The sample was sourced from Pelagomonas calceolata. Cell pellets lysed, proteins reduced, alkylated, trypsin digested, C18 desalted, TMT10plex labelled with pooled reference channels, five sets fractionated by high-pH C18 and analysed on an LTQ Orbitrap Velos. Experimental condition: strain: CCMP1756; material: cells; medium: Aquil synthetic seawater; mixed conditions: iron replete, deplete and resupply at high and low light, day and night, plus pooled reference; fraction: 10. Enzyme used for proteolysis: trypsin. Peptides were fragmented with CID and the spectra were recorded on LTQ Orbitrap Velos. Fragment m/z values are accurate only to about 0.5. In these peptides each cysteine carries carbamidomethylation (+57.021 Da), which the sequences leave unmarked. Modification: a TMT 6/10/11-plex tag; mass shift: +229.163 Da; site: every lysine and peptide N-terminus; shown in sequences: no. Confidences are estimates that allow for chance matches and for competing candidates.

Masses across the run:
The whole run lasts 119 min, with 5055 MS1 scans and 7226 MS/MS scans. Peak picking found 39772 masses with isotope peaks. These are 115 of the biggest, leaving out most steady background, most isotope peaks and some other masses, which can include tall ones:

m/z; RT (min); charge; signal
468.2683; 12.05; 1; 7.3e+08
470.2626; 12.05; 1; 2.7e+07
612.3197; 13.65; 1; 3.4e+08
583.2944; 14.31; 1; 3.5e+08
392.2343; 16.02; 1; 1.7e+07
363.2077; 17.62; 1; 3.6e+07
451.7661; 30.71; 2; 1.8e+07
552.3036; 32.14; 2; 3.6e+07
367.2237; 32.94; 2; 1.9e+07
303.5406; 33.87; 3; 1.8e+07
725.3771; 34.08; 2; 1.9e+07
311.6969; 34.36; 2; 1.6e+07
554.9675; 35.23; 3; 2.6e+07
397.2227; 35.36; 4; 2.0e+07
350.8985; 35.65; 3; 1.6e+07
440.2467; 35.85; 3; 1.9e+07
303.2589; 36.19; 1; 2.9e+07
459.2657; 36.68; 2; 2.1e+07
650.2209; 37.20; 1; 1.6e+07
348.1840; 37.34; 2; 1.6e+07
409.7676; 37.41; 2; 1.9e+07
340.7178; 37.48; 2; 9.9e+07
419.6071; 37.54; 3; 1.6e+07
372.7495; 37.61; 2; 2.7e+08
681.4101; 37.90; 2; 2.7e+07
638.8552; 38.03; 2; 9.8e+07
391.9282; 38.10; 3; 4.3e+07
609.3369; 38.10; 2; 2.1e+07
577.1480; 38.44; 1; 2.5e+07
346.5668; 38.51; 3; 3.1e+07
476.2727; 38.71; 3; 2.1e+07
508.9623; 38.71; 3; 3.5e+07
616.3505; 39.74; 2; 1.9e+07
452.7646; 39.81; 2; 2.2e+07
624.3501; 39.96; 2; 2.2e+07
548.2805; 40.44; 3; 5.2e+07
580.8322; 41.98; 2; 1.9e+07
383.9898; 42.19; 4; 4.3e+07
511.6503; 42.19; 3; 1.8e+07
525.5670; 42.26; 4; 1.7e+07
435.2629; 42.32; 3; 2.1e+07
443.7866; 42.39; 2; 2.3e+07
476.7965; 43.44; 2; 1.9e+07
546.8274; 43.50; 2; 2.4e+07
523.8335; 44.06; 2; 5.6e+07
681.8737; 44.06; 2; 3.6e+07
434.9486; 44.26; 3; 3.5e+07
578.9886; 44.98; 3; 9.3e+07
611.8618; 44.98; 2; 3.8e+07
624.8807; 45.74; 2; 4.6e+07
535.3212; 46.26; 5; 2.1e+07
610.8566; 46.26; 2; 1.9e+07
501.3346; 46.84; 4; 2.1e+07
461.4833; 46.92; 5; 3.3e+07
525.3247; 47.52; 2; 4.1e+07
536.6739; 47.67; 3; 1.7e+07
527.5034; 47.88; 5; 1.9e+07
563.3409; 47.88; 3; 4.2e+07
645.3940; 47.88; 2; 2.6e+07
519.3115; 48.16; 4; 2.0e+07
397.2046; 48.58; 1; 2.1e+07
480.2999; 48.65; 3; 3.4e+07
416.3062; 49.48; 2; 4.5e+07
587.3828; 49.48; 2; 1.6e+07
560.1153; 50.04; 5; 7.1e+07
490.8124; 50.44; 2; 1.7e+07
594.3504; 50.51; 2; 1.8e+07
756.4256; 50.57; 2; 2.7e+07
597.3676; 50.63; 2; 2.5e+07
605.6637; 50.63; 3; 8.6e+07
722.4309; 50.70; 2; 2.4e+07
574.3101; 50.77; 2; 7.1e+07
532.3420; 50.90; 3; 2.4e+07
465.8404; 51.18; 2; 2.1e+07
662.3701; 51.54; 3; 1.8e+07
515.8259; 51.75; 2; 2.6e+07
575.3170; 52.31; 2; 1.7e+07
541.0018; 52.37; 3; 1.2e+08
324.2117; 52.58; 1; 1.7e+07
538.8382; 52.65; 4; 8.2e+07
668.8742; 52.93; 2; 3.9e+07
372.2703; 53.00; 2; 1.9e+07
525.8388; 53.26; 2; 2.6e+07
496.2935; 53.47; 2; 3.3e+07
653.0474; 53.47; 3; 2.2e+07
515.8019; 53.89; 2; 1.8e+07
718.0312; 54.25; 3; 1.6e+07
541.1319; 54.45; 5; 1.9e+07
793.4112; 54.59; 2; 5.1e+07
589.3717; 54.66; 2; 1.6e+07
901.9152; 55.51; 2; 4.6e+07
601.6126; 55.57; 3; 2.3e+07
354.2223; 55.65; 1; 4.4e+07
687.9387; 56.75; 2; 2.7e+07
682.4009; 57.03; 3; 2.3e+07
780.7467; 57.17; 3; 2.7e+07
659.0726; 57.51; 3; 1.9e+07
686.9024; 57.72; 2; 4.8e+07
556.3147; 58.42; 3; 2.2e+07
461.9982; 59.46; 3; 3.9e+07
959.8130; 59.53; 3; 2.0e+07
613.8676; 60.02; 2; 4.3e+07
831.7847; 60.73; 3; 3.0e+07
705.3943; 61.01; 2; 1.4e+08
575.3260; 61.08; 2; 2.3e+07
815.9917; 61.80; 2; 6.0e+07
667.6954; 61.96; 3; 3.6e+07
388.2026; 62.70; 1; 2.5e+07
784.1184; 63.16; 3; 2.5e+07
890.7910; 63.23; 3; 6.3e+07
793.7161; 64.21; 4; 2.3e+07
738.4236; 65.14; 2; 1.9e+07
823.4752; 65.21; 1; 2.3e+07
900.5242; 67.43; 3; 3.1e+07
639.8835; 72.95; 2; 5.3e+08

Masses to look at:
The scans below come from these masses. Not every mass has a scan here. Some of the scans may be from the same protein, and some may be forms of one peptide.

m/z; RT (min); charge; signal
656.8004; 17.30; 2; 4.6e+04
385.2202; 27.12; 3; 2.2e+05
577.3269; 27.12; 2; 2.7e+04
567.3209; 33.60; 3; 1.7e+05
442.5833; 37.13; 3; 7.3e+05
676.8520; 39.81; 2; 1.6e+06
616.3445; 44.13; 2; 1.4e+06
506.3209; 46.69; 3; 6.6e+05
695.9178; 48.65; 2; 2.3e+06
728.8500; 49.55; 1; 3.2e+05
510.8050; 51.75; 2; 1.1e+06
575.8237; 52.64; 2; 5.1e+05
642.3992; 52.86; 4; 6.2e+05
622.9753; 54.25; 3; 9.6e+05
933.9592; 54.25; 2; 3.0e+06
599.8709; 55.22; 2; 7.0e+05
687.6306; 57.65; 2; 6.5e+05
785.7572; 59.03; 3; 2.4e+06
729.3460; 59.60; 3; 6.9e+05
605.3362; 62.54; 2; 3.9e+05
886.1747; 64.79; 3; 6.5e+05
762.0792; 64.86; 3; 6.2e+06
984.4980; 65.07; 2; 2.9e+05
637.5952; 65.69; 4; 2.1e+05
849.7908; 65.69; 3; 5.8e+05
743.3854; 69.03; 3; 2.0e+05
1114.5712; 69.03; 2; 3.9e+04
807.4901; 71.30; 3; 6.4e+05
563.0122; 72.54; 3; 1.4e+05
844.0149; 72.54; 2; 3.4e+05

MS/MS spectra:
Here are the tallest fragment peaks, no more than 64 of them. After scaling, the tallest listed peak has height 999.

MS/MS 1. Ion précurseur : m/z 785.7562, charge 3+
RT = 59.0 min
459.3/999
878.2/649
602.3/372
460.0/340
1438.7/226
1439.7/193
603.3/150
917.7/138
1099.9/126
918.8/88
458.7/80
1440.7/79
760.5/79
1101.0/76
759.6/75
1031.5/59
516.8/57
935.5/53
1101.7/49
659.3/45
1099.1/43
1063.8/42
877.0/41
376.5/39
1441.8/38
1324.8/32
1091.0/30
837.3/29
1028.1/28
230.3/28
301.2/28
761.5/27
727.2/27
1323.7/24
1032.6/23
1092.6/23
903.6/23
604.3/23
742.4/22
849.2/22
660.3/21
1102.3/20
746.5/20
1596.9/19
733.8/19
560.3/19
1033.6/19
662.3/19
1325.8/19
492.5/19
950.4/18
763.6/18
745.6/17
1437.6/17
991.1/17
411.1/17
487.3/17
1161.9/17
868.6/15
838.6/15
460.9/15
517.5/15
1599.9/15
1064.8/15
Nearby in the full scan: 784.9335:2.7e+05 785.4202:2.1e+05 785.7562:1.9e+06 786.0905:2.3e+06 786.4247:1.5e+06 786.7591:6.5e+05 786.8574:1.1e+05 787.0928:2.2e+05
Candidate: AWDGPFQYEDPSKK (very strong, 99%)
Protein: Cytochrome c peroxidase, mitochondrial (PCAL00307_LOCUS14640, A0A7S4A0A6)
Peak annotations:
* 301.2 = b1
* 376.5 = y1
* 459.3 = a2
* 487.3 = b2
* 602.3 = b3
* 603.3 = b3 isotope
* 659.3 = b4
* 660.3 = b4 isotope
* 727.2 = y8 2+
* 759.6 = b11-H2O 2+
* 849.2 = y10 2+
* 903.6 = b6
* 917.7 = y4
* 918.8 = y4 isotope
* 935.5 = y12 2+
* 1028.1 = y13 2+
* 1031.5 = b7
* 1323.7 = b9
* 1324.8 = y7
* 1325.8 = y7 isotope
* 1438.7 = b10
* 1439.7 = b10 isotope
* 1599.9 = y9

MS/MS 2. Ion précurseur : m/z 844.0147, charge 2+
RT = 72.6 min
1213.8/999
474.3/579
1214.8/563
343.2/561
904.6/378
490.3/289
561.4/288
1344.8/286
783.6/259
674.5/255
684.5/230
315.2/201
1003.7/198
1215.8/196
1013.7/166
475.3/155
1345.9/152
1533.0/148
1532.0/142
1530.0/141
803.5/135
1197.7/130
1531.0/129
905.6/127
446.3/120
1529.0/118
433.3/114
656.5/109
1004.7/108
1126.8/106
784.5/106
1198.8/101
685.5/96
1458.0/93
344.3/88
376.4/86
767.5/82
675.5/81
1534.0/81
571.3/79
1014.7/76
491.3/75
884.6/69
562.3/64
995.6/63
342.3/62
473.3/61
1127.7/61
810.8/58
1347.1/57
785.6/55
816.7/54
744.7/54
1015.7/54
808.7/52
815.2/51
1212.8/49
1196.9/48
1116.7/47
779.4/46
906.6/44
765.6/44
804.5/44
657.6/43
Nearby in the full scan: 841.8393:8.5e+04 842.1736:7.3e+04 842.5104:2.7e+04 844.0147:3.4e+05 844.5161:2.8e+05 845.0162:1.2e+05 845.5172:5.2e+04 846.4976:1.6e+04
Candidate: LMPIVTELAGGK (very strong, 99%)
Protein: Protein C10 (PECAL_2P31560, A0A8J2SGY7)
Peak annotations:
* 315.2 = a1
* 343.2 = b1
* 376.4 = y1
* 433.3 = y2
* 446.3 = a2
* 473.3 = y3-NH3
* 474.3 = b2
* 475.3 = b2 isotope
* 490.3 = y3
* 491.3 = y3 isotope
* 561.4 = y4
* 562.3 = y4 isotope
* 571.3 = b3
* 656.5 = a4 or y5-H2O
* 674.5 = y5
* 675.5 = y5 isotope
* 684.5 = b4
* 685.5 = b4 isotope
* 765.6 = b5-H2O
* 783.6 = b5
* 784.5 = b5 isotope
* 803.5 = y6
* 804.5 = y6 isotope
* 884.6 = b6
* 904.6 = y7
* 905.6 = y7 isotope
* 995.6 = b7-H2O
* 1003.7 = y8
* 1004.7 = y8 isotope
* 1013.7 = b7
* 1014.7 = b7 isotope
* 1116.7 = y9
* 1126.8 = b8
* 1127.7 = b8 isotope
* 1196.9 = y10-NH3
* 1197.7 = b9
* 1198.8 = b9 isotope
* 1213.8 = y10
* 1214.8 = y10 isotope
* 1344.8 = y11
* 1345.9 = y11 isotope

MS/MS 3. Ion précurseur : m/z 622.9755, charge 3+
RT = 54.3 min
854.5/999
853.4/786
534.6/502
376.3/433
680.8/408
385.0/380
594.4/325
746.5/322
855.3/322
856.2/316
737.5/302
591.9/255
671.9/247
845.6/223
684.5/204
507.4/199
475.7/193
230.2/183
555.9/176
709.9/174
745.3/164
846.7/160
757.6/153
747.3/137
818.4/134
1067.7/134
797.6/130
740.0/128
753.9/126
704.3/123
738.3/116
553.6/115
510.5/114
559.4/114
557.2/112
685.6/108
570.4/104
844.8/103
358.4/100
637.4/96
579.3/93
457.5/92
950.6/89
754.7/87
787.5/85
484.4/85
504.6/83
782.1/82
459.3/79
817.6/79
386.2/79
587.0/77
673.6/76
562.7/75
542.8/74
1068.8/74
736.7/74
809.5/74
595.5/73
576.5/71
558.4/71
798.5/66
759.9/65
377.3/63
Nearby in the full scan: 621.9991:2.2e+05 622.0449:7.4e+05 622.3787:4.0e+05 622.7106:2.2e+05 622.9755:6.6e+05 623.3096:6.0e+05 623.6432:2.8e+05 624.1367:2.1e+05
Candidate: NSLENYCYSMK (strong, 90%)
Protein: Heat shock protein 70 (PECAL_2P07290, A0A8J2SH46)
Peak annotations:
* 358.4 = y1-H2O
* 376.3 = y1
* 377.3 = y1 isotope
* 459.3 = y5 2+
* 475.7 = b6 2+
* 507.4 = y2
* 555.9 = b7 2+
* 576.5 = y3-H2O
* 594.4 = y3
* 595.5 = y3 isotope
* 637.4 = b8 2+
* 671.9 = b9-H2O 2+
* 673.6 = b4
* 680.8 = b9 2+
* 737.5 = b10-H2O 2+
* 746.5 = b10 2+
* 757.6 = y4
* 787.5 = b5
* 950.6 = b6

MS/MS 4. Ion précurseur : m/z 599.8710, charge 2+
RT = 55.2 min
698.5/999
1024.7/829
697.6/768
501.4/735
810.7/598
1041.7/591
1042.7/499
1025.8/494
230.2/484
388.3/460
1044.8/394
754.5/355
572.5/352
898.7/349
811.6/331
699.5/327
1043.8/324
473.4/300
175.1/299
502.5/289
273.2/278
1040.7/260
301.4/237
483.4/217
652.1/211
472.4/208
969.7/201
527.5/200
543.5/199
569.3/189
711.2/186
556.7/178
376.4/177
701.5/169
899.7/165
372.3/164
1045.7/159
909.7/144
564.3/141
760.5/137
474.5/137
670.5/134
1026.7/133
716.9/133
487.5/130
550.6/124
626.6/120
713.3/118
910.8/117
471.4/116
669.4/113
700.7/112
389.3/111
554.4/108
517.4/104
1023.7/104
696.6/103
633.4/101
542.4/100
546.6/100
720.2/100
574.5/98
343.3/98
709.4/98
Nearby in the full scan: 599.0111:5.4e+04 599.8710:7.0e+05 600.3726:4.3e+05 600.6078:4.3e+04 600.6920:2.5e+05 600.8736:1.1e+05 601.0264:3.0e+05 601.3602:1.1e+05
Candidate: ASLPVIVDR (very strong, 99%)
Protein: Tectonic domain-containing protein (PECAL_6P09370, A0A8J2X759)
Peak annotations:
* 175.1 = y1
* 273.2 = y2-NH3 or a1
* 301.4 = b1 or y5 2+
* 372.3 = y3-NH3
* 388.3 = b2
* 389.3 = y3
* 473.4 = a3
* 483.4 = b3-H2O
* 501.4 = b3
* 697.6 = b5
* 698.5 = y6
* 699.5 = y6 isotope
* 810.7 = b6
* 811.6 = y7
* 898.7 = y8
* 899.7 = y8 isotope
* 909.7 = b7
* 1024.7 = b8
* 1025.8 = b8 isotope

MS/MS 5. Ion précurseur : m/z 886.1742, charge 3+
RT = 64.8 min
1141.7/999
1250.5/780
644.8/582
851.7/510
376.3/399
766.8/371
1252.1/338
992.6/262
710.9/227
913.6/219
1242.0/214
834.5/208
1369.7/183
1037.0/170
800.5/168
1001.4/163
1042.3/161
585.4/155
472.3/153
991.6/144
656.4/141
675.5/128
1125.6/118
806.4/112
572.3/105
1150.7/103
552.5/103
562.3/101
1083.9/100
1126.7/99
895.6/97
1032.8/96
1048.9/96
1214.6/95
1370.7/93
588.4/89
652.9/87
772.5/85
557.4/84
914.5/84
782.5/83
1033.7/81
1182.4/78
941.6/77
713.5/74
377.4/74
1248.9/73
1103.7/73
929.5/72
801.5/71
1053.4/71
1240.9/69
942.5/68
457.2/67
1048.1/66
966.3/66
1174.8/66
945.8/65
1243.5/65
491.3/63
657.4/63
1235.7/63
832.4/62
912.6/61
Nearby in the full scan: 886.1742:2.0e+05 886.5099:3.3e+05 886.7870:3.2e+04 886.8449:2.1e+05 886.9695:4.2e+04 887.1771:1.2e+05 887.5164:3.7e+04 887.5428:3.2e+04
Candidate: GANLAGSLPDEDLAAKLADK (very strong, 99%)
Protein: Uncharacterized protein (PCAL00307_LOCUS3165, A0A7S4E3T2)
Peak annotations:
* 376.3 = y1
* 377.4 = y1 isotope
* 472.3 = b3
* 491.3 = y2
* 552.5 = y6 2+
* 557.4 = a4
* 562.3 = y3
* 585.4 = b4
* 644.8 = y8 2+
* 656.4 = b5
* 675.5 = y4
* 713.5 = b6
* 766.8 = y10 2+
* 772.5 = a7
* 782.5 = b7-H2O
* 800.5 = b7
* 801.5 = b7 isotope
* 895.6 = b8-H2O
* 913.6 = b8
* 914.5 = b8 isotope
* 991.6 = b16 2+
* 1001.4 = y15 2+
* 1032.8 = y5
* 1037.0 = y16 2+
* 1048.1 = b17 2+
* 1083.9 = b18 2+
* 1103.7 = y6
* 1125.6 = b10
* 1126.7 = b10 isotope
* 1174.8 = y7
* 1369.7 = b12
* 1370.7 = b12 isotope

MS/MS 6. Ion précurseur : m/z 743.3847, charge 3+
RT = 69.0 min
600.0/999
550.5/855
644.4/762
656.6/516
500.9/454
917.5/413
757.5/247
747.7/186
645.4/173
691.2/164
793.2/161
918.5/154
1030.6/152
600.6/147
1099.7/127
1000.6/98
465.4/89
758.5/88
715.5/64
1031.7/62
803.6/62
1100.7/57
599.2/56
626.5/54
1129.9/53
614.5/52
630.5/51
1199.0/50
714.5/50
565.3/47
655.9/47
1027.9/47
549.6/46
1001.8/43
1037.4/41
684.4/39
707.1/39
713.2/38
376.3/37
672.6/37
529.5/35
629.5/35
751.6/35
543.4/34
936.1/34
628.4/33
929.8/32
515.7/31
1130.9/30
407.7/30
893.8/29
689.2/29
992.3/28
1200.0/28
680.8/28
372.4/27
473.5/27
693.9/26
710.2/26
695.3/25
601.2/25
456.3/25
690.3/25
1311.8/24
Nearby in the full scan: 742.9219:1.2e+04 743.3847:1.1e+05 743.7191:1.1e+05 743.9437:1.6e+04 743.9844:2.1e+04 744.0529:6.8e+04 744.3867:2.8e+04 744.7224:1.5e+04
Candidate: EAIAEADAVVLCLPDDAAR (very strong, 99%)
Protein: Semialdehyde dehydrogenase NAD-binding domain-containing protein (PECAL_5P22370, A0A8J2X2H7)
Peak annotations:
* 465.4 = b7 2+
* 500.9 = b8 2+
* 515.7 = y9 2+
* 543.4 = b3
* 550.5 = b9 2+
* 565.3 = y10 2+
* 600.0 = b10 2+
* 614.5 = b4
* 644.4 = y6
* 645.4 = y6 isotope
* 656.6 = b11 2+
* 715.5 = a5
* 757.5 = y7
* 758.5 = y7 isotope
* 793.2 = b13 2+
* 917.5 = y8
* 918.5 = y8 isotope
* 1000.6 = b8
* 1001.8 = b8 isotope
* 1030.6 = y9
* 1031.7 = y9 isotope
* 1099.7 = b9
* 1100.7 = b9 isotope
* 1311.8 = b11

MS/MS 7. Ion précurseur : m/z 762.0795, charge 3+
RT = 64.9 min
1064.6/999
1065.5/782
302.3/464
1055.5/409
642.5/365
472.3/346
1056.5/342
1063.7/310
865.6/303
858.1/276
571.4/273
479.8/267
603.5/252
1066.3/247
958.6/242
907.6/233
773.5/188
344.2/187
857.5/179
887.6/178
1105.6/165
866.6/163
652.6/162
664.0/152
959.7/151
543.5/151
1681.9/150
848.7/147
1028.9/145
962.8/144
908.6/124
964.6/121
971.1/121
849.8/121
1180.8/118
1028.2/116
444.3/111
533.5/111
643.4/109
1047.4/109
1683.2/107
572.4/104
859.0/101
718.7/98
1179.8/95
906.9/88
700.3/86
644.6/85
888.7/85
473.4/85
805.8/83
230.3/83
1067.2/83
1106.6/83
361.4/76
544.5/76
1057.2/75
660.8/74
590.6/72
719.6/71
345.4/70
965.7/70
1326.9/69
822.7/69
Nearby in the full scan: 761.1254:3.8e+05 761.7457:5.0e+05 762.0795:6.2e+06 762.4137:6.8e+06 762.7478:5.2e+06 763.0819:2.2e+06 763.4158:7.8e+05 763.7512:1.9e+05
Candidate: NQVAMNAFNTVFDAKR (very strong, 99%)
Protein: Heat shock protein 70 (PECAL_2P07290, A0A8J2SH46)
Peak annotations:
* 302.3 = y3 2+
* 344.2 = b1
* 444.3 = a2
* 472.3 = b2
* 473.4 = b2 isotope
* 479.8 = b7 2+
* 533.5 = y7 2+
* 543.5 = a3
* 571.4 = b3
* 572.4 = b3 isotope
* 590.6 = y8 2+
* 603.5 = y3
* 642.5 = b4
* 643.4 = b4 isotope
* 660.8 = b10 2+
* 664.0 = y9 2+
* 773.5 = b5
* 857.5 = y13 2+
* 865.6 = y5
* 866.6 = y5 isotope
* 887.6 = b6
* 888.7 = b6 isotope
* 906.9 = y14 2+
* 958.6 = b7
* 959.7 = b7 isotope
* 964.6 = y6
* 965.7 = y6 isotope
* 971.1 = y15 2+
* 1055.5 = b15 2+
* 1105.6 = b8
* 1106.6 = b8 isotope
* 1179.8 = y8
* 1326.9 = y9
* 1681.9 = b13

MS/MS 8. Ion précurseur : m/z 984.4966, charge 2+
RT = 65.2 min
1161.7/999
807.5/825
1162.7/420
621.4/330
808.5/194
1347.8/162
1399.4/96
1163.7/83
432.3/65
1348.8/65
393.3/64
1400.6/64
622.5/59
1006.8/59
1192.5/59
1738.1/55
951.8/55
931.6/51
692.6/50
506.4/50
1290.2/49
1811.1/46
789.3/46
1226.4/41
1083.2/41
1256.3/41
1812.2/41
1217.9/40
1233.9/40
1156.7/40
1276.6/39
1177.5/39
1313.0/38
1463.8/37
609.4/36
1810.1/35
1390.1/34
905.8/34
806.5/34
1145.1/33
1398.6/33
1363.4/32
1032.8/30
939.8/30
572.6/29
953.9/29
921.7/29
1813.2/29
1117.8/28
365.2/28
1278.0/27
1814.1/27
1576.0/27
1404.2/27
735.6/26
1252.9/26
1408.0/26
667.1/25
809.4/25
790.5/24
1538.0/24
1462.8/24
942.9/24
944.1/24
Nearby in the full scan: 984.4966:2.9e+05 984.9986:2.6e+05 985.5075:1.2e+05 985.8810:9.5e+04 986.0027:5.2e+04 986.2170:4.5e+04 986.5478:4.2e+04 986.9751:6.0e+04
Candidate: YLDADPQEFVEGTVR (very strong, 99%)
Protein: S1 motif domain-containing protein (PCAL00307_LOCUS4594, A0A7S3ZNT6)
Peak annotations:
* 393.3 = b1
* 432.3 = y4
* 506.4 = b2
* 621.4 = b3
* 622.5 = b3 isotope
* 692.6 = b4
* 807.5 = y7 or b5
* 1161.7 = y10
* 1162.7 = y10 isotope
* 1276.6 = y11
* 1347.8 = y12
* 1348.8 = y12 isotope
* 1462.8 = y13

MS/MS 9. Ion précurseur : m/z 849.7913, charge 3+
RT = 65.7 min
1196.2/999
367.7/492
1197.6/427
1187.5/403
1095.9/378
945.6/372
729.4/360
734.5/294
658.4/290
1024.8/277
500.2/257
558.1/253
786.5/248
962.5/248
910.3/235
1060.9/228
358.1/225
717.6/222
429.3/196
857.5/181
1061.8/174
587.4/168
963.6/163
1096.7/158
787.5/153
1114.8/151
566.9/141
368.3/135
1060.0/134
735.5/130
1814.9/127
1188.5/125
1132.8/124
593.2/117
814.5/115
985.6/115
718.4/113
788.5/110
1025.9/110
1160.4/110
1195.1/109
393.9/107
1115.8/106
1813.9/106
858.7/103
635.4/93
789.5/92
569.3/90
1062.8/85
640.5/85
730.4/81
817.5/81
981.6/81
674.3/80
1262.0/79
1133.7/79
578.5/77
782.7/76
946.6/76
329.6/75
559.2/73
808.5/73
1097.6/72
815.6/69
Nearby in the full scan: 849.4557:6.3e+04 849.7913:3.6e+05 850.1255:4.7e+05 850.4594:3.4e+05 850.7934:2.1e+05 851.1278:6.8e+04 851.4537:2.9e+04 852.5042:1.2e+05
Candidate: QAASAAGAQEATEAVLDAMKR (very strong, 99%)
Protein: Uncharacterized protein (PECAL_5P14140, A0A8J2STS0)
Peak annotations:
* 358.1 = b1
* 367.7 = y4 2+
* 393.9 = b7 2+
* 429.3 = b2
* 500.2 = b3
* 566.9 = y8 2+
* 569.3 = b4-H2O
* 587.4 = b4
* 593.2 = b11 2+
* 658.4 = b5
* 717.6 = y11 2+
* 729.4 = b6
* 730.4 = b6 isotope
* 734.5 = y4
* 735.5 = y4 isotope
* 786.5 = b7
* 787.5 = b7 isotope
* 857.5 = b8
* 858.7 = b8 isotope
* 910.3 = y15 2+
* 945.6 = y16 2+
* 962.5 = y6
* 963.6 = y6 isotope
* 985.6 = b9
* 1024.8 = y18 2+
* 1060.0 = y19 2+
* 1095.9 = y20 2+
* 1114.8 = y8-H2O or b10
* 1132.8 = y8
* 1133.7 = y8 isotope
* 1187.5 = b20 2+
* 1813.9 = b17
* 1814.9 = b17 isotope

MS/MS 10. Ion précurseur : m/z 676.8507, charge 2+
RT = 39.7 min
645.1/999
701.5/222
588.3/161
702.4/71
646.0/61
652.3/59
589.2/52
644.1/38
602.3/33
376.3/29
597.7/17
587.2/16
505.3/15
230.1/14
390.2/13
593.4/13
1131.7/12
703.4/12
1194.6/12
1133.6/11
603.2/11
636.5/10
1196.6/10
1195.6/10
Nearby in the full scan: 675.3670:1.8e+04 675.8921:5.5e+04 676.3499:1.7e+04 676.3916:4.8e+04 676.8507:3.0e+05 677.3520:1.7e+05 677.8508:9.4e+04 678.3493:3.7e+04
Candidate: CM[Oxidation]DPVEK (strong, 90%)
Protein: Heat shock protein 70 (PECAL_2P07290, A0A8J2SH46)
Peak annotations:
* 376.3 = y1
* 390.2 = b1
* 505.3 = y2
* 652.3 = b3
* 701.5 = y4
* 702.4 = y4 isotope

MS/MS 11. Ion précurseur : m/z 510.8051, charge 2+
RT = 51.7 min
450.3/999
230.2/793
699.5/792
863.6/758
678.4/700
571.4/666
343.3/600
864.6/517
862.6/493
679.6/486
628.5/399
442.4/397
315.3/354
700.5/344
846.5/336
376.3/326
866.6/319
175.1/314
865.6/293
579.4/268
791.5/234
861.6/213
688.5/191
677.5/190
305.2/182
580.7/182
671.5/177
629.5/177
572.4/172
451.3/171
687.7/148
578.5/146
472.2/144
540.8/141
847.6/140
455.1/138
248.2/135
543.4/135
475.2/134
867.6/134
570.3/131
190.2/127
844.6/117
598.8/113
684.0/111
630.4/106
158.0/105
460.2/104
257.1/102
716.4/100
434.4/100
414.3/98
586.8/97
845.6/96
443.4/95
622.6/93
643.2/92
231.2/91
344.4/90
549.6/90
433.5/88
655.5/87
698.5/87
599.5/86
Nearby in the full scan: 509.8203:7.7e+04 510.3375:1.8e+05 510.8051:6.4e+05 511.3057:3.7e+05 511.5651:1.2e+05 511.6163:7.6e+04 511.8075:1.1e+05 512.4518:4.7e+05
Candidate: IVEGAFR (very strong, 99%)
Protein: Calmodulin (PECAL_4P27440, A0A8J2SQT3)
Peak annotations:
* 175.1 = y1
* 305.2 = y2-NH3
* 315.3 = a1
* 343.3 = b1
* 414.3 = a2
* 442.4 = b2
* 443.4 = b2 isotope
* 450.3 = y4
* 451.3 = y4 isotope
* 543.4 = a3
* 571.4 = b3
* 572.4 = b3 isotope
* 579.4 = y5
* 628.5 = b4
* 629.5 = b4 isotope
* 678.4 = y6
* 699.5 = b5
* 700.5 = b5 isotope
* 846.5 = b6
* 847.6 = b6 isotope

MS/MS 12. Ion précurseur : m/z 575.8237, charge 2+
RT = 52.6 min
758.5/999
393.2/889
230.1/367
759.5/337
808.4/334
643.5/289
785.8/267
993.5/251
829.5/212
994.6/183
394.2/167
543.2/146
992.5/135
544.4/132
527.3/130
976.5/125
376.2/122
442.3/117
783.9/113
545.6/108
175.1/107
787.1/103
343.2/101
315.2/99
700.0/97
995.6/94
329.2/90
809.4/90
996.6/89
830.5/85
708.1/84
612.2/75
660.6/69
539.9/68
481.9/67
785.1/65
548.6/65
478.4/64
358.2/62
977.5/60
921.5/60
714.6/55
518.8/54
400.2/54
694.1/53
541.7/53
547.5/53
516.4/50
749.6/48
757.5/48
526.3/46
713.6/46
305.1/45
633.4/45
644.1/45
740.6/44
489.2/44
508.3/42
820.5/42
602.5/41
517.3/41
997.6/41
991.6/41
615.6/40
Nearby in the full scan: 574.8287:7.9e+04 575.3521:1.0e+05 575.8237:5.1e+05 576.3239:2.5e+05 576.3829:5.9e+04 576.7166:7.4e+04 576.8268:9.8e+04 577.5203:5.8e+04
Candidate: IGGSVDAFR (very strong, 99%)
Protein: Calmodulin (PECAL_4P27440, A0A8J2SQT3)
Peak annotations:
* 175.1 = y1
* 305.1 = y2-NH3
* 315.2 = a1
* 343.2 = b1
* 376.2 = y3-NH3 or y7 2+
* 393.2 = y3
* 394.2 = y3 isotope
* 400.2 = b2
* 508.3 = y4
* 516.4 = a4
* 526.3 = b4-H2O
* 544.4 = b4
* 643.5 = b5
* 758.5 = b6
* 759.5 = b6 isotope
* 808.4 = y8
* 809.4 = y8 isotope
* 829.5 = b7
* 830.5 = b7 isotope
* 976.5 = b8
* 977.5 = b8 isotope

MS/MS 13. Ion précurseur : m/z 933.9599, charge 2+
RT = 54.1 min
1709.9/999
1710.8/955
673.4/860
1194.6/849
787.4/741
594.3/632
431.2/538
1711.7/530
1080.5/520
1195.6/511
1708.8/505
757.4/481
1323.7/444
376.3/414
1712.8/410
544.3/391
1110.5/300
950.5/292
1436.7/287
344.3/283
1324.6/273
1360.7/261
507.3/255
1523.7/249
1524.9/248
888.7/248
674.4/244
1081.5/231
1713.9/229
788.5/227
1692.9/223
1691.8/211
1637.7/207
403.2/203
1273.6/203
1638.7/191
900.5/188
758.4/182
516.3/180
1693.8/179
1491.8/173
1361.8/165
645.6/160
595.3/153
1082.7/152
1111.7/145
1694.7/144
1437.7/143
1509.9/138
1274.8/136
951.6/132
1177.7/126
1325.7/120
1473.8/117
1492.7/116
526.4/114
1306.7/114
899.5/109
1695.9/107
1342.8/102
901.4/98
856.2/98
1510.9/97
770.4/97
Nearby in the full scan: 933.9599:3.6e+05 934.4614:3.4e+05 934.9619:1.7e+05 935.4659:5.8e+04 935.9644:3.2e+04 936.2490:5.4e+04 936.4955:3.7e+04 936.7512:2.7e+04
Same neutral mass as scan 3, in a different charge state and at about the same time. Shared peaks include scan 3's b4, b5, b6, y1, y2, y3 and y4.
Candidate: NSLENYCYSMK (very strong, 99%)
Protein: Heat shock protein 70 (PECAL_2P07290, A0A8J2SH46)
Peak annotations:
* 344.3 = b1
* 376.3 = y1
* 403.2 = a2
* 431.2 = b2
* 507.3 = y2
* 516.3 = a3
* 526.4 = b3-H2O
* 544.3 = b3
* 594.3 = y3
* 595.3 = y3 isotope
* 673.4 = b4
* 674.4 = b4 isotope
* 757.4 = y4
* 758.4 = y4 isotope
* 770.4 = b5-NH3
* 787.4 = b5
* 788.5 = b5 isotope
* 950.5 = b6
* 951.6 = b6 isotope
* 1080.5 = y6
* 1081.5 = y6 isotope
* 1110.5 = b7
* 1111.7 = b7 isotope
* 1194.6 = y7
* 1195.6 = y7 isotope
* 1273.6 = b8
* 1274.8 = b8 isotope
* 1323.7 = y8
* 1324.6 = y8 isotope
* 1360.7 = b9
* 1361.8 = b9 isotope
* 1436.7 = y9
* 1437.7 = y9 isotope
* 1523.7 = y10
* 1524.9 = y10 isotope

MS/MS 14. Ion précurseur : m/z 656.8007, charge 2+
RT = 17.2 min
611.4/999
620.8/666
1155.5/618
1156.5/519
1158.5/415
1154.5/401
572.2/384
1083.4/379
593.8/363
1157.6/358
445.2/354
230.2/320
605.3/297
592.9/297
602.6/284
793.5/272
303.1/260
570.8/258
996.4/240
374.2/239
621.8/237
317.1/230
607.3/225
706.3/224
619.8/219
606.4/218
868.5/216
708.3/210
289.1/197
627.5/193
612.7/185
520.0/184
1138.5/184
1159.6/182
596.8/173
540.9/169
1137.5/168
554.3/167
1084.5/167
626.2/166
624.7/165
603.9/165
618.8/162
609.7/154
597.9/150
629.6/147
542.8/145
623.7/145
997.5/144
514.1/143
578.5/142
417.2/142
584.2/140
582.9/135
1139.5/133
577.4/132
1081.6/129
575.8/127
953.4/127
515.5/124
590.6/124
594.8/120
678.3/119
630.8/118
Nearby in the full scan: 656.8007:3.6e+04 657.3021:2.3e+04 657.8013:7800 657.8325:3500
Candidate: SGACTSCQGR (very strong, 99%)
Protein: Ferredoxin (PECAL_1P04760, A0A8J2SB03)
Peak annotations:
* 289.1 = a1
* 317.1 = b1
* 374.2 = b2
* 417.2 = a3
* 445.2 = b3
* 577.4 = a4
* 605.3 = b4
* 607.3 = y5
* 678.3 = a5
* 706.3 = b5
* 708.3 = y6
* 793.5 = b6
* 868.5 = y7
* 953.4 = b7
* 996.4 = y9
* 997.5 = y9 isotope
* 1138.5 = b9
* 1139.5 = b9 isotope

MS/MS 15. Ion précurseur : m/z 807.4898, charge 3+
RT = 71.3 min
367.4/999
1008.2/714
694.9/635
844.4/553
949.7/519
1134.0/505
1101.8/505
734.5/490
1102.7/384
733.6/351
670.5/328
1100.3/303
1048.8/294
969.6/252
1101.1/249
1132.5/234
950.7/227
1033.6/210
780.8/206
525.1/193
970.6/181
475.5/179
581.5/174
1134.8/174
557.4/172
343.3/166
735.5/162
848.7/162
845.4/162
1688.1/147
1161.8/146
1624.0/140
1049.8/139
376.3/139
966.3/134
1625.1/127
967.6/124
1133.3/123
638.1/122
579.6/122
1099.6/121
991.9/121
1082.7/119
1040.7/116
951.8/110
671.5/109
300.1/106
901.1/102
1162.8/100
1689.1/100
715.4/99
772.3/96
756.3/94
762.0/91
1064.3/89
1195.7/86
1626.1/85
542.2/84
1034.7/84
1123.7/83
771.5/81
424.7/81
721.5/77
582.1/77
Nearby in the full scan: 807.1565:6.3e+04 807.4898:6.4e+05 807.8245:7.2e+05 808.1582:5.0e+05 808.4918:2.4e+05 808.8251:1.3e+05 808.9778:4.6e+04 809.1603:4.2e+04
Candidate: LM[Oxidation]MLPSDLLLVTDKK (moderate, 75%) or LMM[Oxidation]LPSDLLLVTDKK (very weak, 25%)
Protein: Cytochrome c peroxidase, mitochondrial (PCAL00307_LOCUS14640, A0A7S4A0A6)
Peak annotations, taking the likeliest candidate:
* 343.3 = b1
* 367.4 = y2 2+
* 376.3 = y1
* 475.5 = y4 2+
* 581.5 = y6 2+
* 638.1 = y7 2+
* 694.9 = y8 2+
* 733.6 = y2
* 734.5 = b4
* 735.5 = b4 isotope
* 844.4 = y11 2+ or b13 2+
* 848.7 = y3
* 949.7 = y4
* 950.7 = y4 isotope
* 966.3 = y13 2+
* 1033.6 = b7
* 1034.7 = b7 isotope
* 1048.8 = y5
* 1049.8 = y5 isotope
* 1161.8 = y6
* 1162.8 = y6 isotope
* 1688.1 = b13
* 1689.1 = b13 isotope

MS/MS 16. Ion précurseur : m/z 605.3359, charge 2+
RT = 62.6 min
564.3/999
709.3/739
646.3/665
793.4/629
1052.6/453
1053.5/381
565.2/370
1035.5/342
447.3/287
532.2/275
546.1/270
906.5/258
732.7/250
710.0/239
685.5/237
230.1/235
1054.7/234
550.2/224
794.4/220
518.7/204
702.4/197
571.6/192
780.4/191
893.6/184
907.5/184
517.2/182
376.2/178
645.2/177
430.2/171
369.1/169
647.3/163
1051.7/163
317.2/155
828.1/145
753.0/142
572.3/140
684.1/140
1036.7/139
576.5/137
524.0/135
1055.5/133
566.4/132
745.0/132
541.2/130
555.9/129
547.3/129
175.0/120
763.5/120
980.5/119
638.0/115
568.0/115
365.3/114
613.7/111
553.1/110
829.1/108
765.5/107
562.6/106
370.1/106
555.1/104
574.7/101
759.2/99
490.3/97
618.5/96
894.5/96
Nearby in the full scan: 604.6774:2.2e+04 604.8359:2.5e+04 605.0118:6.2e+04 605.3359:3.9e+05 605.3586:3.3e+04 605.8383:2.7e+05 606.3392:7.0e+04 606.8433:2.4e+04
Candidate: SLSEFLER (very strong, 99%)
Protein: Calmodulin (PECAL_3P05360, A0A8J2SEN0)
Peak annotations:
* 175.0 = y1
* 317.2 = b1
* 430.2 = b2
* 447.3 = y7 2+
* 517.2 = b3
* 564.3 = y4
* 565.2 = y4 isotope
* 646.3 = b4
* 647.3 = b4 isotope
* 765.5 = a5
* 780.4 = y6
* 793.4 = b5
* 794.4 = b5 isotope
* 893.6 = y7
* 894.5 = y7 isotope
* 906.5 = b6
* 907.5 = b6 isotope
* 1035.5 = b7
* 1036.7 = b7 isotope

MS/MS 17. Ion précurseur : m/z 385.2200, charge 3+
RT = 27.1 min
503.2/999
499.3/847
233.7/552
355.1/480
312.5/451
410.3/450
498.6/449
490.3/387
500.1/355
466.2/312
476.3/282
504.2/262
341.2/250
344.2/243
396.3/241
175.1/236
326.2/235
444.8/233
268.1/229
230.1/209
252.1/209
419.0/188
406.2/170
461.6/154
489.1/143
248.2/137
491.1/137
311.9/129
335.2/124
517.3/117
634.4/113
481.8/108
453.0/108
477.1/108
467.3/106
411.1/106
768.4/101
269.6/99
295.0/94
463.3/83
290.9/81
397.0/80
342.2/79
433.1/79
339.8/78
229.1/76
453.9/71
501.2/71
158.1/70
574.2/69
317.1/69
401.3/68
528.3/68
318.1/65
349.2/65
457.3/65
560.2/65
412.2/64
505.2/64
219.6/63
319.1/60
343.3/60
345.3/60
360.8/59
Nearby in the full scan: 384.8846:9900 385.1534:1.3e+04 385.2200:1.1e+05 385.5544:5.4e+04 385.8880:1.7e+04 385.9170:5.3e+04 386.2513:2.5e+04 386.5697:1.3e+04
Candidate: RPPAPACR (very strong, 99%)
Protein: Tectonic domain-containing protein (PECAL_6P09370, A0A8J2X759)
Peak annotations:
* 158.1 = y1-NH3
* 175.1 = y1
* 252.1 = y4 2+
* 290.9 = b3 2+
* 326.2 = b4 2+
* 335.2 = y2
* 406.2 = y3
* 410.3 = b6 2+
* 466.2 = b2-NH3
* 467.3 = b2-NH3 isotope
* 490.3 = b7 2+
* 503.2 = y4
* 504.2 = y4 isotope
* 574.2 = y5
* 768.4 = y7

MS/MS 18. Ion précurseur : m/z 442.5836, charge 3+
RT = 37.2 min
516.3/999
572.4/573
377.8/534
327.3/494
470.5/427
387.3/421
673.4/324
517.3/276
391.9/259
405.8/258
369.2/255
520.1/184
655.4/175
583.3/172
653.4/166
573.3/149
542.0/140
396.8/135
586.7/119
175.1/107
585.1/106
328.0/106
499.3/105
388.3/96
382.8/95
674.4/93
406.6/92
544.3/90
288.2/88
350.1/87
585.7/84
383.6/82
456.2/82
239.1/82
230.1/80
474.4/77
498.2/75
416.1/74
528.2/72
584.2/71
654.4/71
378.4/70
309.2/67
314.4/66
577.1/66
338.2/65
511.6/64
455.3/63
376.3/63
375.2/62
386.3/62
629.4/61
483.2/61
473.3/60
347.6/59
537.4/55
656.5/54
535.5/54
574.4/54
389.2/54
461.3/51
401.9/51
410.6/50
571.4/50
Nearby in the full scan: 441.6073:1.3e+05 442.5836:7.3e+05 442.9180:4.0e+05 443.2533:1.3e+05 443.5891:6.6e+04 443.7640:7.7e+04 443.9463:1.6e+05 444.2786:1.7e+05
Candidate: VGGETHEVIR (very strong, 99%)
Protein: Calmodulin (PECAL_4P27440, A0A8J2SQT3)
Peak annotations:
* 175.1 = y1
* 288.2 = y2
* 327.3 = y5 2+
* 377.8 = y6 2+
* 386.3 = b2
* 387.3 = y3
* 388.3 = y3 isotope
* 396.8 = b6-H2O 2+
* 405.8 = b6 2+
* 470.5 = b7 2+
* 499.3 = y9 2+ or y4-NH3
* 516.3 = y4
* 517.3 = y4 isotope
* 520.1 = b8 2+
* 544.3 = a4
* 572.4 = b4
* 573.3 = b4 isotope
* 653.4 = y5
* 654.4 = y5 isotope
* 655.4 = b5-H2O
* 656.5 = b5-H2O isotope
* 673.4 = b5
* 674.4 = b5 isotope

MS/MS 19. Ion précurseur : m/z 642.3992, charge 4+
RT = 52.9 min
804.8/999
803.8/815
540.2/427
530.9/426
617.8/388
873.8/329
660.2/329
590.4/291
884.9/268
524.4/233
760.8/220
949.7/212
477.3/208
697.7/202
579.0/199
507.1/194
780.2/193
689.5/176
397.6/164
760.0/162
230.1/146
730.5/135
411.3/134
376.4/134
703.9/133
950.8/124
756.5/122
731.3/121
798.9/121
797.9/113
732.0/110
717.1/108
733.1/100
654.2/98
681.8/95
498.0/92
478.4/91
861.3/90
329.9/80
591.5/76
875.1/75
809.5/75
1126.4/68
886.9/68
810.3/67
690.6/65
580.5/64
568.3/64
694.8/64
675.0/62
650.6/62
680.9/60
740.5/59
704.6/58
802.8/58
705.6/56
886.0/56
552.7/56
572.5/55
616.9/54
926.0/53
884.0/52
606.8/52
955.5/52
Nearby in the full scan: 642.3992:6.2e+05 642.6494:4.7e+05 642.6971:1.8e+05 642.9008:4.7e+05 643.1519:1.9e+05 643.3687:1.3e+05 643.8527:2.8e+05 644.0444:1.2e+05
Candidate: AKYPEGGKVPYVLTK (very strong, 99%)
Protein: 50S ribosomal protein L9, chloroplastic (PCAL00307_LOCUS18175, A0A7S4A3X4)
Peak annotations:
* 329.9 = b2 2+
* 411.3 = b3 2+
* 477.3 = y2
* 478.4 = y2 isotope
* 524.4 = b5 2+
* 540.2 = b9 3+
* 590.4 = y3
* 591.5 = y3 isotope
* 660.2 = b12 3+
* 689.5 = y4
* 690.6 = y4 isotope
* 697.7 = b13 3+
* 703.9 = y8 2+
* 732.0 = y9 2+
* 756.5 = y14 3+
* 760.0 = b8 2+
* 760.8 = y10 2+
* 809.5 = b9 2+
* 873.8 = y12 2+
* 949.7 = y6
* 950.8 = y6 isotope

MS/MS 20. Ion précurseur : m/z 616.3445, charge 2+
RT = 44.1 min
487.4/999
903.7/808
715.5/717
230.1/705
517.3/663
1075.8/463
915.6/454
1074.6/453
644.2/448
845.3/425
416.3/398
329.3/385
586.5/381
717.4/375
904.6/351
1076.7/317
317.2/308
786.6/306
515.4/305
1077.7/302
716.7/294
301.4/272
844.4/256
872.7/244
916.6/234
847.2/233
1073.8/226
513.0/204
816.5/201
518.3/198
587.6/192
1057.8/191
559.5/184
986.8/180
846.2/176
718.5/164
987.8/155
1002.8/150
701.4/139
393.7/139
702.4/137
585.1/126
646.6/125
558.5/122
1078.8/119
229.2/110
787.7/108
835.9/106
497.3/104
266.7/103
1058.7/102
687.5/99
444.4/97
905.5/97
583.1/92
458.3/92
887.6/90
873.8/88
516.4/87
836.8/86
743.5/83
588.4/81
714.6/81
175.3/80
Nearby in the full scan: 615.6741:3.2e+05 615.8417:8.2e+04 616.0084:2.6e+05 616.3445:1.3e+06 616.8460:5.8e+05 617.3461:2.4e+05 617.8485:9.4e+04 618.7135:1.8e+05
Candidate: VSVAEAEAAR (very strong, 99%)
Protein: Uncharacterized protein (PECAL_5P14140, A0A8J2STS0)
Peak annotations:
* 175.3 = y1
* 229.2 = y2-NH3
* 301.4 = a1
* 317.2 = y3
* 329.3 = b1
* 416.3 = b2
* 487.4 = a3
* 497.3 = b3-H2O
* 515.4 = b3
* 516.4 = b3 isotope
* 517.3 = y5
* 518.3 = y5 isotope
* 558.5 = a4
* 586.5 = b4
* 587.6 = b4 isotope
* 687.5 = a5
* 715.5 = b5
* 716.7 = b5 isotope
* 717.4 = y7
* 718.5 = y7 isotope
* 786.6 = b6
* 787.7 = b6 isotope
* 816.5 = y8
* 887.6 = a7
* 915.6 = b7
* 916.6 = b7 isotope

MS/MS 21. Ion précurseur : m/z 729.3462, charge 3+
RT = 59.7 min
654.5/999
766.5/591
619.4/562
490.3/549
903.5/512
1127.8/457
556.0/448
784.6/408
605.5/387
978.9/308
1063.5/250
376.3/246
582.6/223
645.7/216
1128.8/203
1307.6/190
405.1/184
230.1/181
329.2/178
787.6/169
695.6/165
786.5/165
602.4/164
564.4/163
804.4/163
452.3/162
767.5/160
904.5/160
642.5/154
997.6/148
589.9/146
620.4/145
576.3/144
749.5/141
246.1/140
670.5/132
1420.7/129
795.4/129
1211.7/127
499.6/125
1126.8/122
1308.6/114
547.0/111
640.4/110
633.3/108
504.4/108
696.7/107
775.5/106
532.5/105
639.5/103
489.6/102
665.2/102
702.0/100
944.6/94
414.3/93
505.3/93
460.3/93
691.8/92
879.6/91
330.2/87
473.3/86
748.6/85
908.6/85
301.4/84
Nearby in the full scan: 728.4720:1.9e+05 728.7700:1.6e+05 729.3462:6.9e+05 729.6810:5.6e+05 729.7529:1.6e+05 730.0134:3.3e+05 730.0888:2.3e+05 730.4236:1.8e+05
Candidate: DCAGGNVCDELFENK (very strong, 99%)
Protein: Globin domain-containing protein (PECAL_6P03410, A0A8J2T2C1)
Peak annotations:
* 376.3 = y1
* 452.3 = b7 2+
* 490.3 = y2
* 532.5 = b8 2+
* 576.3 = b3
* 589.9 = b9 2+
* 602.4 = y3-NH3
* 619.4 = y3
* 620.4 = y3 isotope
* 633.3 = b4
* 642.5 = y8 2+
* 654.5 = b10 2+
* 691.8 = y9 2+
* 702.0 = b11-H2O 2+
* 766.5 = y4
* 767.5 = y4 isotope
* 775.5 = b12-H2O 2+
* 784.6 = b12 2+
* 804.4 = b6
* 879.6 = y5
* 903.5 = b7
* 904.5 = b7 isotope
* 1063.5 = b8
* 1307.6 = b10
* 1308.6 = b10 isotope
* 1420.7 = b11

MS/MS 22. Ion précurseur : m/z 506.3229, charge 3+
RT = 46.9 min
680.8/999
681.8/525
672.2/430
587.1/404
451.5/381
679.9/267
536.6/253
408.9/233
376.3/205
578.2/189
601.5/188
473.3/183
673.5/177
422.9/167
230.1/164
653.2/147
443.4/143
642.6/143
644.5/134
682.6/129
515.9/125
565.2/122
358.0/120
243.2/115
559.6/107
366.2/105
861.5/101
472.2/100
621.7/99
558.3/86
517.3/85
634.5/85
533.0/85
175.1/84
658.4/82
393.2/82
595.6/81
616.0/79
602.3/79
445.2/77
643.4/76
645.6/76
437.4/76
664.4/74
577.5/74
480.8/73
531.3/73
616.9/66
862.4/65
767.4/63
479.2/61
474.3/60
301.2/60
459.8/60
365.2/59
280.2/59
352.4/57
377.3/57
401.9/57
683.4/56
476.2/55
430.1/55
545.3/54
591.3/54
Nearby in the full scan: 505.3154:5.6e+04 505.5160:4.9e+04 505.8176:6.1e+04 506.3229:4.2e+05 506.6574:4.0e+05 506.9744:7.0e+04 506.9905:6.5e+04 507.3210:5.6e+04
Candidate: KSGLGVATLGR (very strong, 99%)
Protein: Calmodulin (PECAL_4P27440, A0A8J2SQT3)
Peak annotations:
* 175.1 = y1
* 366.2 = b3 2+
* 451.5 = b5 2+
* 517.3 = y5
* 536.6 = b7 2+
* 587.1 = b8 2+
* 634.5 = b9-H2O 2+
* 672.2 = b10 2+
* 673.5 = y7

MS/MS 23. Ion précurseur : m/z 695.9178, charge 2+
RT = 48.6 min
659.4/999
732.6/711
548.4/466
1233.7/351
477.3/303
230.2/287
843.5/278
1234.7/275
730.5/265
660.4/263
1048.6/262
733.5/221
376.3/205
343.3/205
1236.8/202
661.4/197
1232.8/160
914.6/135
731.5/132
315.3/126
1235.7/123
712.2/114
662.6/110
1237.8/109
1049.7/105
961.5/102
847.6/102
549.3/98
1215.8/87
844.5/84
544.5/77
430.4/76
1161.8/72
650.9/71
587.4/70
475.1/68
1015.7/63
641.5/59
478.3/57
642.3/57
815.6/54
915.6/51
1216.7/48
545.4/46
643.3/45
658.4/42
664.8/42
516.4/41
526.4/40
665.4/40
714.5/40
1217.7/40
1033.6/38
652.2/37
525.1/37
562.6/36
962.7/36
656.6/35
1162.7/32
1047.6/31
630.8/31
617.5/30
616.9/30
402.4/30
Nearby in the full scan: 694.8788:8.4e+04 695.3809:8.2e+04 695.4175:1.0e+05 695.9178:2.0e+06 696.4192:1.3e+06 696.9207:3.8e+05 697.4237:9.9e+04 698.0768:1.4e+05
Candidate: LSNDAIATK (very strong, 99%)
Protein: PCI domain-containing protein (PCAL00307_LOCUS16689, A0A7S4A230)
Peak annotations:
* 315.3 = a1
* 343.3 = b1
* 376.3 = y1
* 402.4 = a2
* 430.4 = b2
* 477.3 = y2
* 478.3 = y2 isotope
* 516.4 = a3
* 526.4 = b3-H2O
* 548.4 = y3
* 549.3 = y3 isotope
* 641.5 = b4-H2O
* 659.4 = b4
* 660.4 = b4 isotope
* 661.4 = y4
* 662.6 = y4 isotope
* 714.5 = y5-H2O
* 730.5 = b5
* 731.5 = b5 isotope
* 732.6 = y5
* 733.5 = y5 isotope
* 815.6 = a6
* 843.5 = b6
* 844.5 = b6 isotope
* 847.6 = y6
* 914.6 = b7
* 915.6 = b7 isotope
* 961.5 = y7
* 1015.7 = b8
* 1048.6 = y8
* 1049.7 = y8 isotope

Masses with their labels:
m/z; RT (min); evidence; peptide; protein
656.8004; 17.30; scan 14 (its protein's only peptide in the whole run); SGACTSCQGR; Ferredoxin (A0A8J2SB03) (rests on one peptide)
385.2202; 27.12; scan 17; RPPAPACR; Tectonic domain-containing protein (A0A8J2X759)
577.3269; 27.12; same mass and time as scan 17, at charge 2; RPPAPACR; Tectonic domain-containing protein (A0A8J2X759)
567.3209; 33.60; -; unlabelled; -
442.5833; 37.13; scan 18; VGGETHEVIR; Calmodulin (A0A8J2SQT3)
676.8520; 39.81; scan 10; CM[Oxidation]DPVEK; Heat shock protein 70 (A0A8J2SH46)
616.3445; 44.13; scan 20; VSVAEAEAAR; Uncharacterized protein (A0A8J2STS0)
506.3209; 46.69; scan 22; KSGLGVATLGR; Calmodulin (A0A8J2SQT3)
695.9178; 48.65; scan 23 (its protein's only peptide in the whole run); LSNDAIATK; PCI domain-containing protein (A0A7S4A230) (rests on one peptide)
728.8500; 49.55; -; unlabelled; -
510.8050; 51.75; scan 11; IVEGAFR; Calmodulin (A0A8J2SQT3)
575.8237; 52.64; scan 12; IGGSVDAFR; Calmodulin (A0A8J2SQT3)
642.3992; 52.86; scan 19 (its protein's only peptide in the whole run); AKYPEGGKVPYVLTK; 50S ribosomal protein L9, chloroplastic (A0A7S4A3X4) (rests on one peptide)
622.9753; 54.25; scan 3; NSLENYCYSMK; Heat shock protein 70 (A0A8J2SH46)
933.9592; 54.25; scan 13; NSLENYCYSMK; Heat shock protein 70 (A0A8J2SH46)
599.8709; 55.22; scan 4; ASLPVIVDR; Tectonic domain-containing protein (A0A8J2X759)
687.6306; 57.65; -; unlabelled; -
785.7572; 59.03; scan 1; AWDGPFQYEDPSKK; Cytochrome c peroxidase, mitochondrial (A0A7S4A0A6)
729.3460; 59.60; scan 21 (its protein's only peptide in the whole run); DCAGGNVCDELFENK; Globin domain-containing protein (A0A8J2T2C1) (rests on one peptide)
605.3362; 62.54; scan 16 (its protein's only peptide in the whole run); SLSEFLER; Calmodulin (A0A8J2SEN0) (rests on one peptide)
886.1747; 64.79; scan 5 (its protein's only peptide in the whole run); GANLAGSLPDEDLAAKLADK; Uncharacterized protein (A0A7S4E3T2) (rests on one peptide)
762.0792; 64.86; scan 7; NQVAMNAFNTVFDAKR; Heat shock protein 70 (A0A8J2SH46)
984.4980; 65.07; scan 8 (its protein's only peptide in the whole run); YLDADPQEFVEGTVR; S1 motif domain-containing protein (A0A7S3ZNT6) (rests on one peptide)
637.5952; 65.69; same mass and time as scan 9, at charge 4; QAASAAGAQEATEAVLDAMKR; Uncharacterized protein (A0A8J2STS0)
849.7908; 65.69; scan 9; QAASAAGAQEATEAVLDAMKR; Uncharacterized protein (A0A8J2STS0)
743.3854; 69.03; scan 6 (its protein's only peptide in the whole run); EAIAEADAVVLCLPDDAAR; Semialdehyde dehydrogenase NAD-binding domain-containing protein (A0A8J2X2H7) (rests on one peptide)
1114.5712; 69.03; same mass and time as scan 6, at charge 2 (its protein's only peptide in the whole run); EAIAEADAVVLCLPDDAAR; Semialdehyde dehydrogenase NAD-binding domain-containing protein (A0A8J2X2H7) (rests on one peptide)
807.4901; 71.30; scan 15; LM[Oxidation]MLPSDLLLVTDKK (site uncertain); Cytochrome c peroxidase, mitochondrial (A0A7S4A0A6)
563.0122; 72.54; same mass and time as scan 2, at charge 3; LMPIVTELAGGK; Protein C10 (A0A8J2SGY7)
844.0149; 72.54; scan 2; LMPIVTELAGGK; Protein C10 (A0A8J2SGY7)

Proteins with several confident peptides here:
- Scans 1 and 15: 2 peptides of Cytochrome c peroxidase, mitochondrial (PCAL00307_LOCUS14640, A0A7S4A0A6). These scans cover residues 288-316 of its 356 residues.
- Scans 3, 7, 10 and 13: 3 peptides of Heat shock protein 70 (PECAL_2P07290, A0A8J2SH46). These scans cover residues 59-74, 315-321 and 543-553 of its 660 residues.
- Scans 4 and 17: 2 peptides of Tectonic domain-containing protein (PECAL_6P09370, A0A8J2X759). These scans cover residues 231-239 and 400-407 of its 727 residues.
- Scans 9 and 20: 2 peptides of Uncharacterized protein (PECAL_5P14140, A0A8J2STS0). These scans cover residues 224-233 and 324-344 of its 459 residues.
- Scans 11, 12, 18 and 22: 4 peptides of Calmodulin (PECAL_4P27440, A0A8J2SQT3). These scans cover residues 15313-15322, 15635-15645, 15815-15823 and 16729-16735 of its 18757 residues.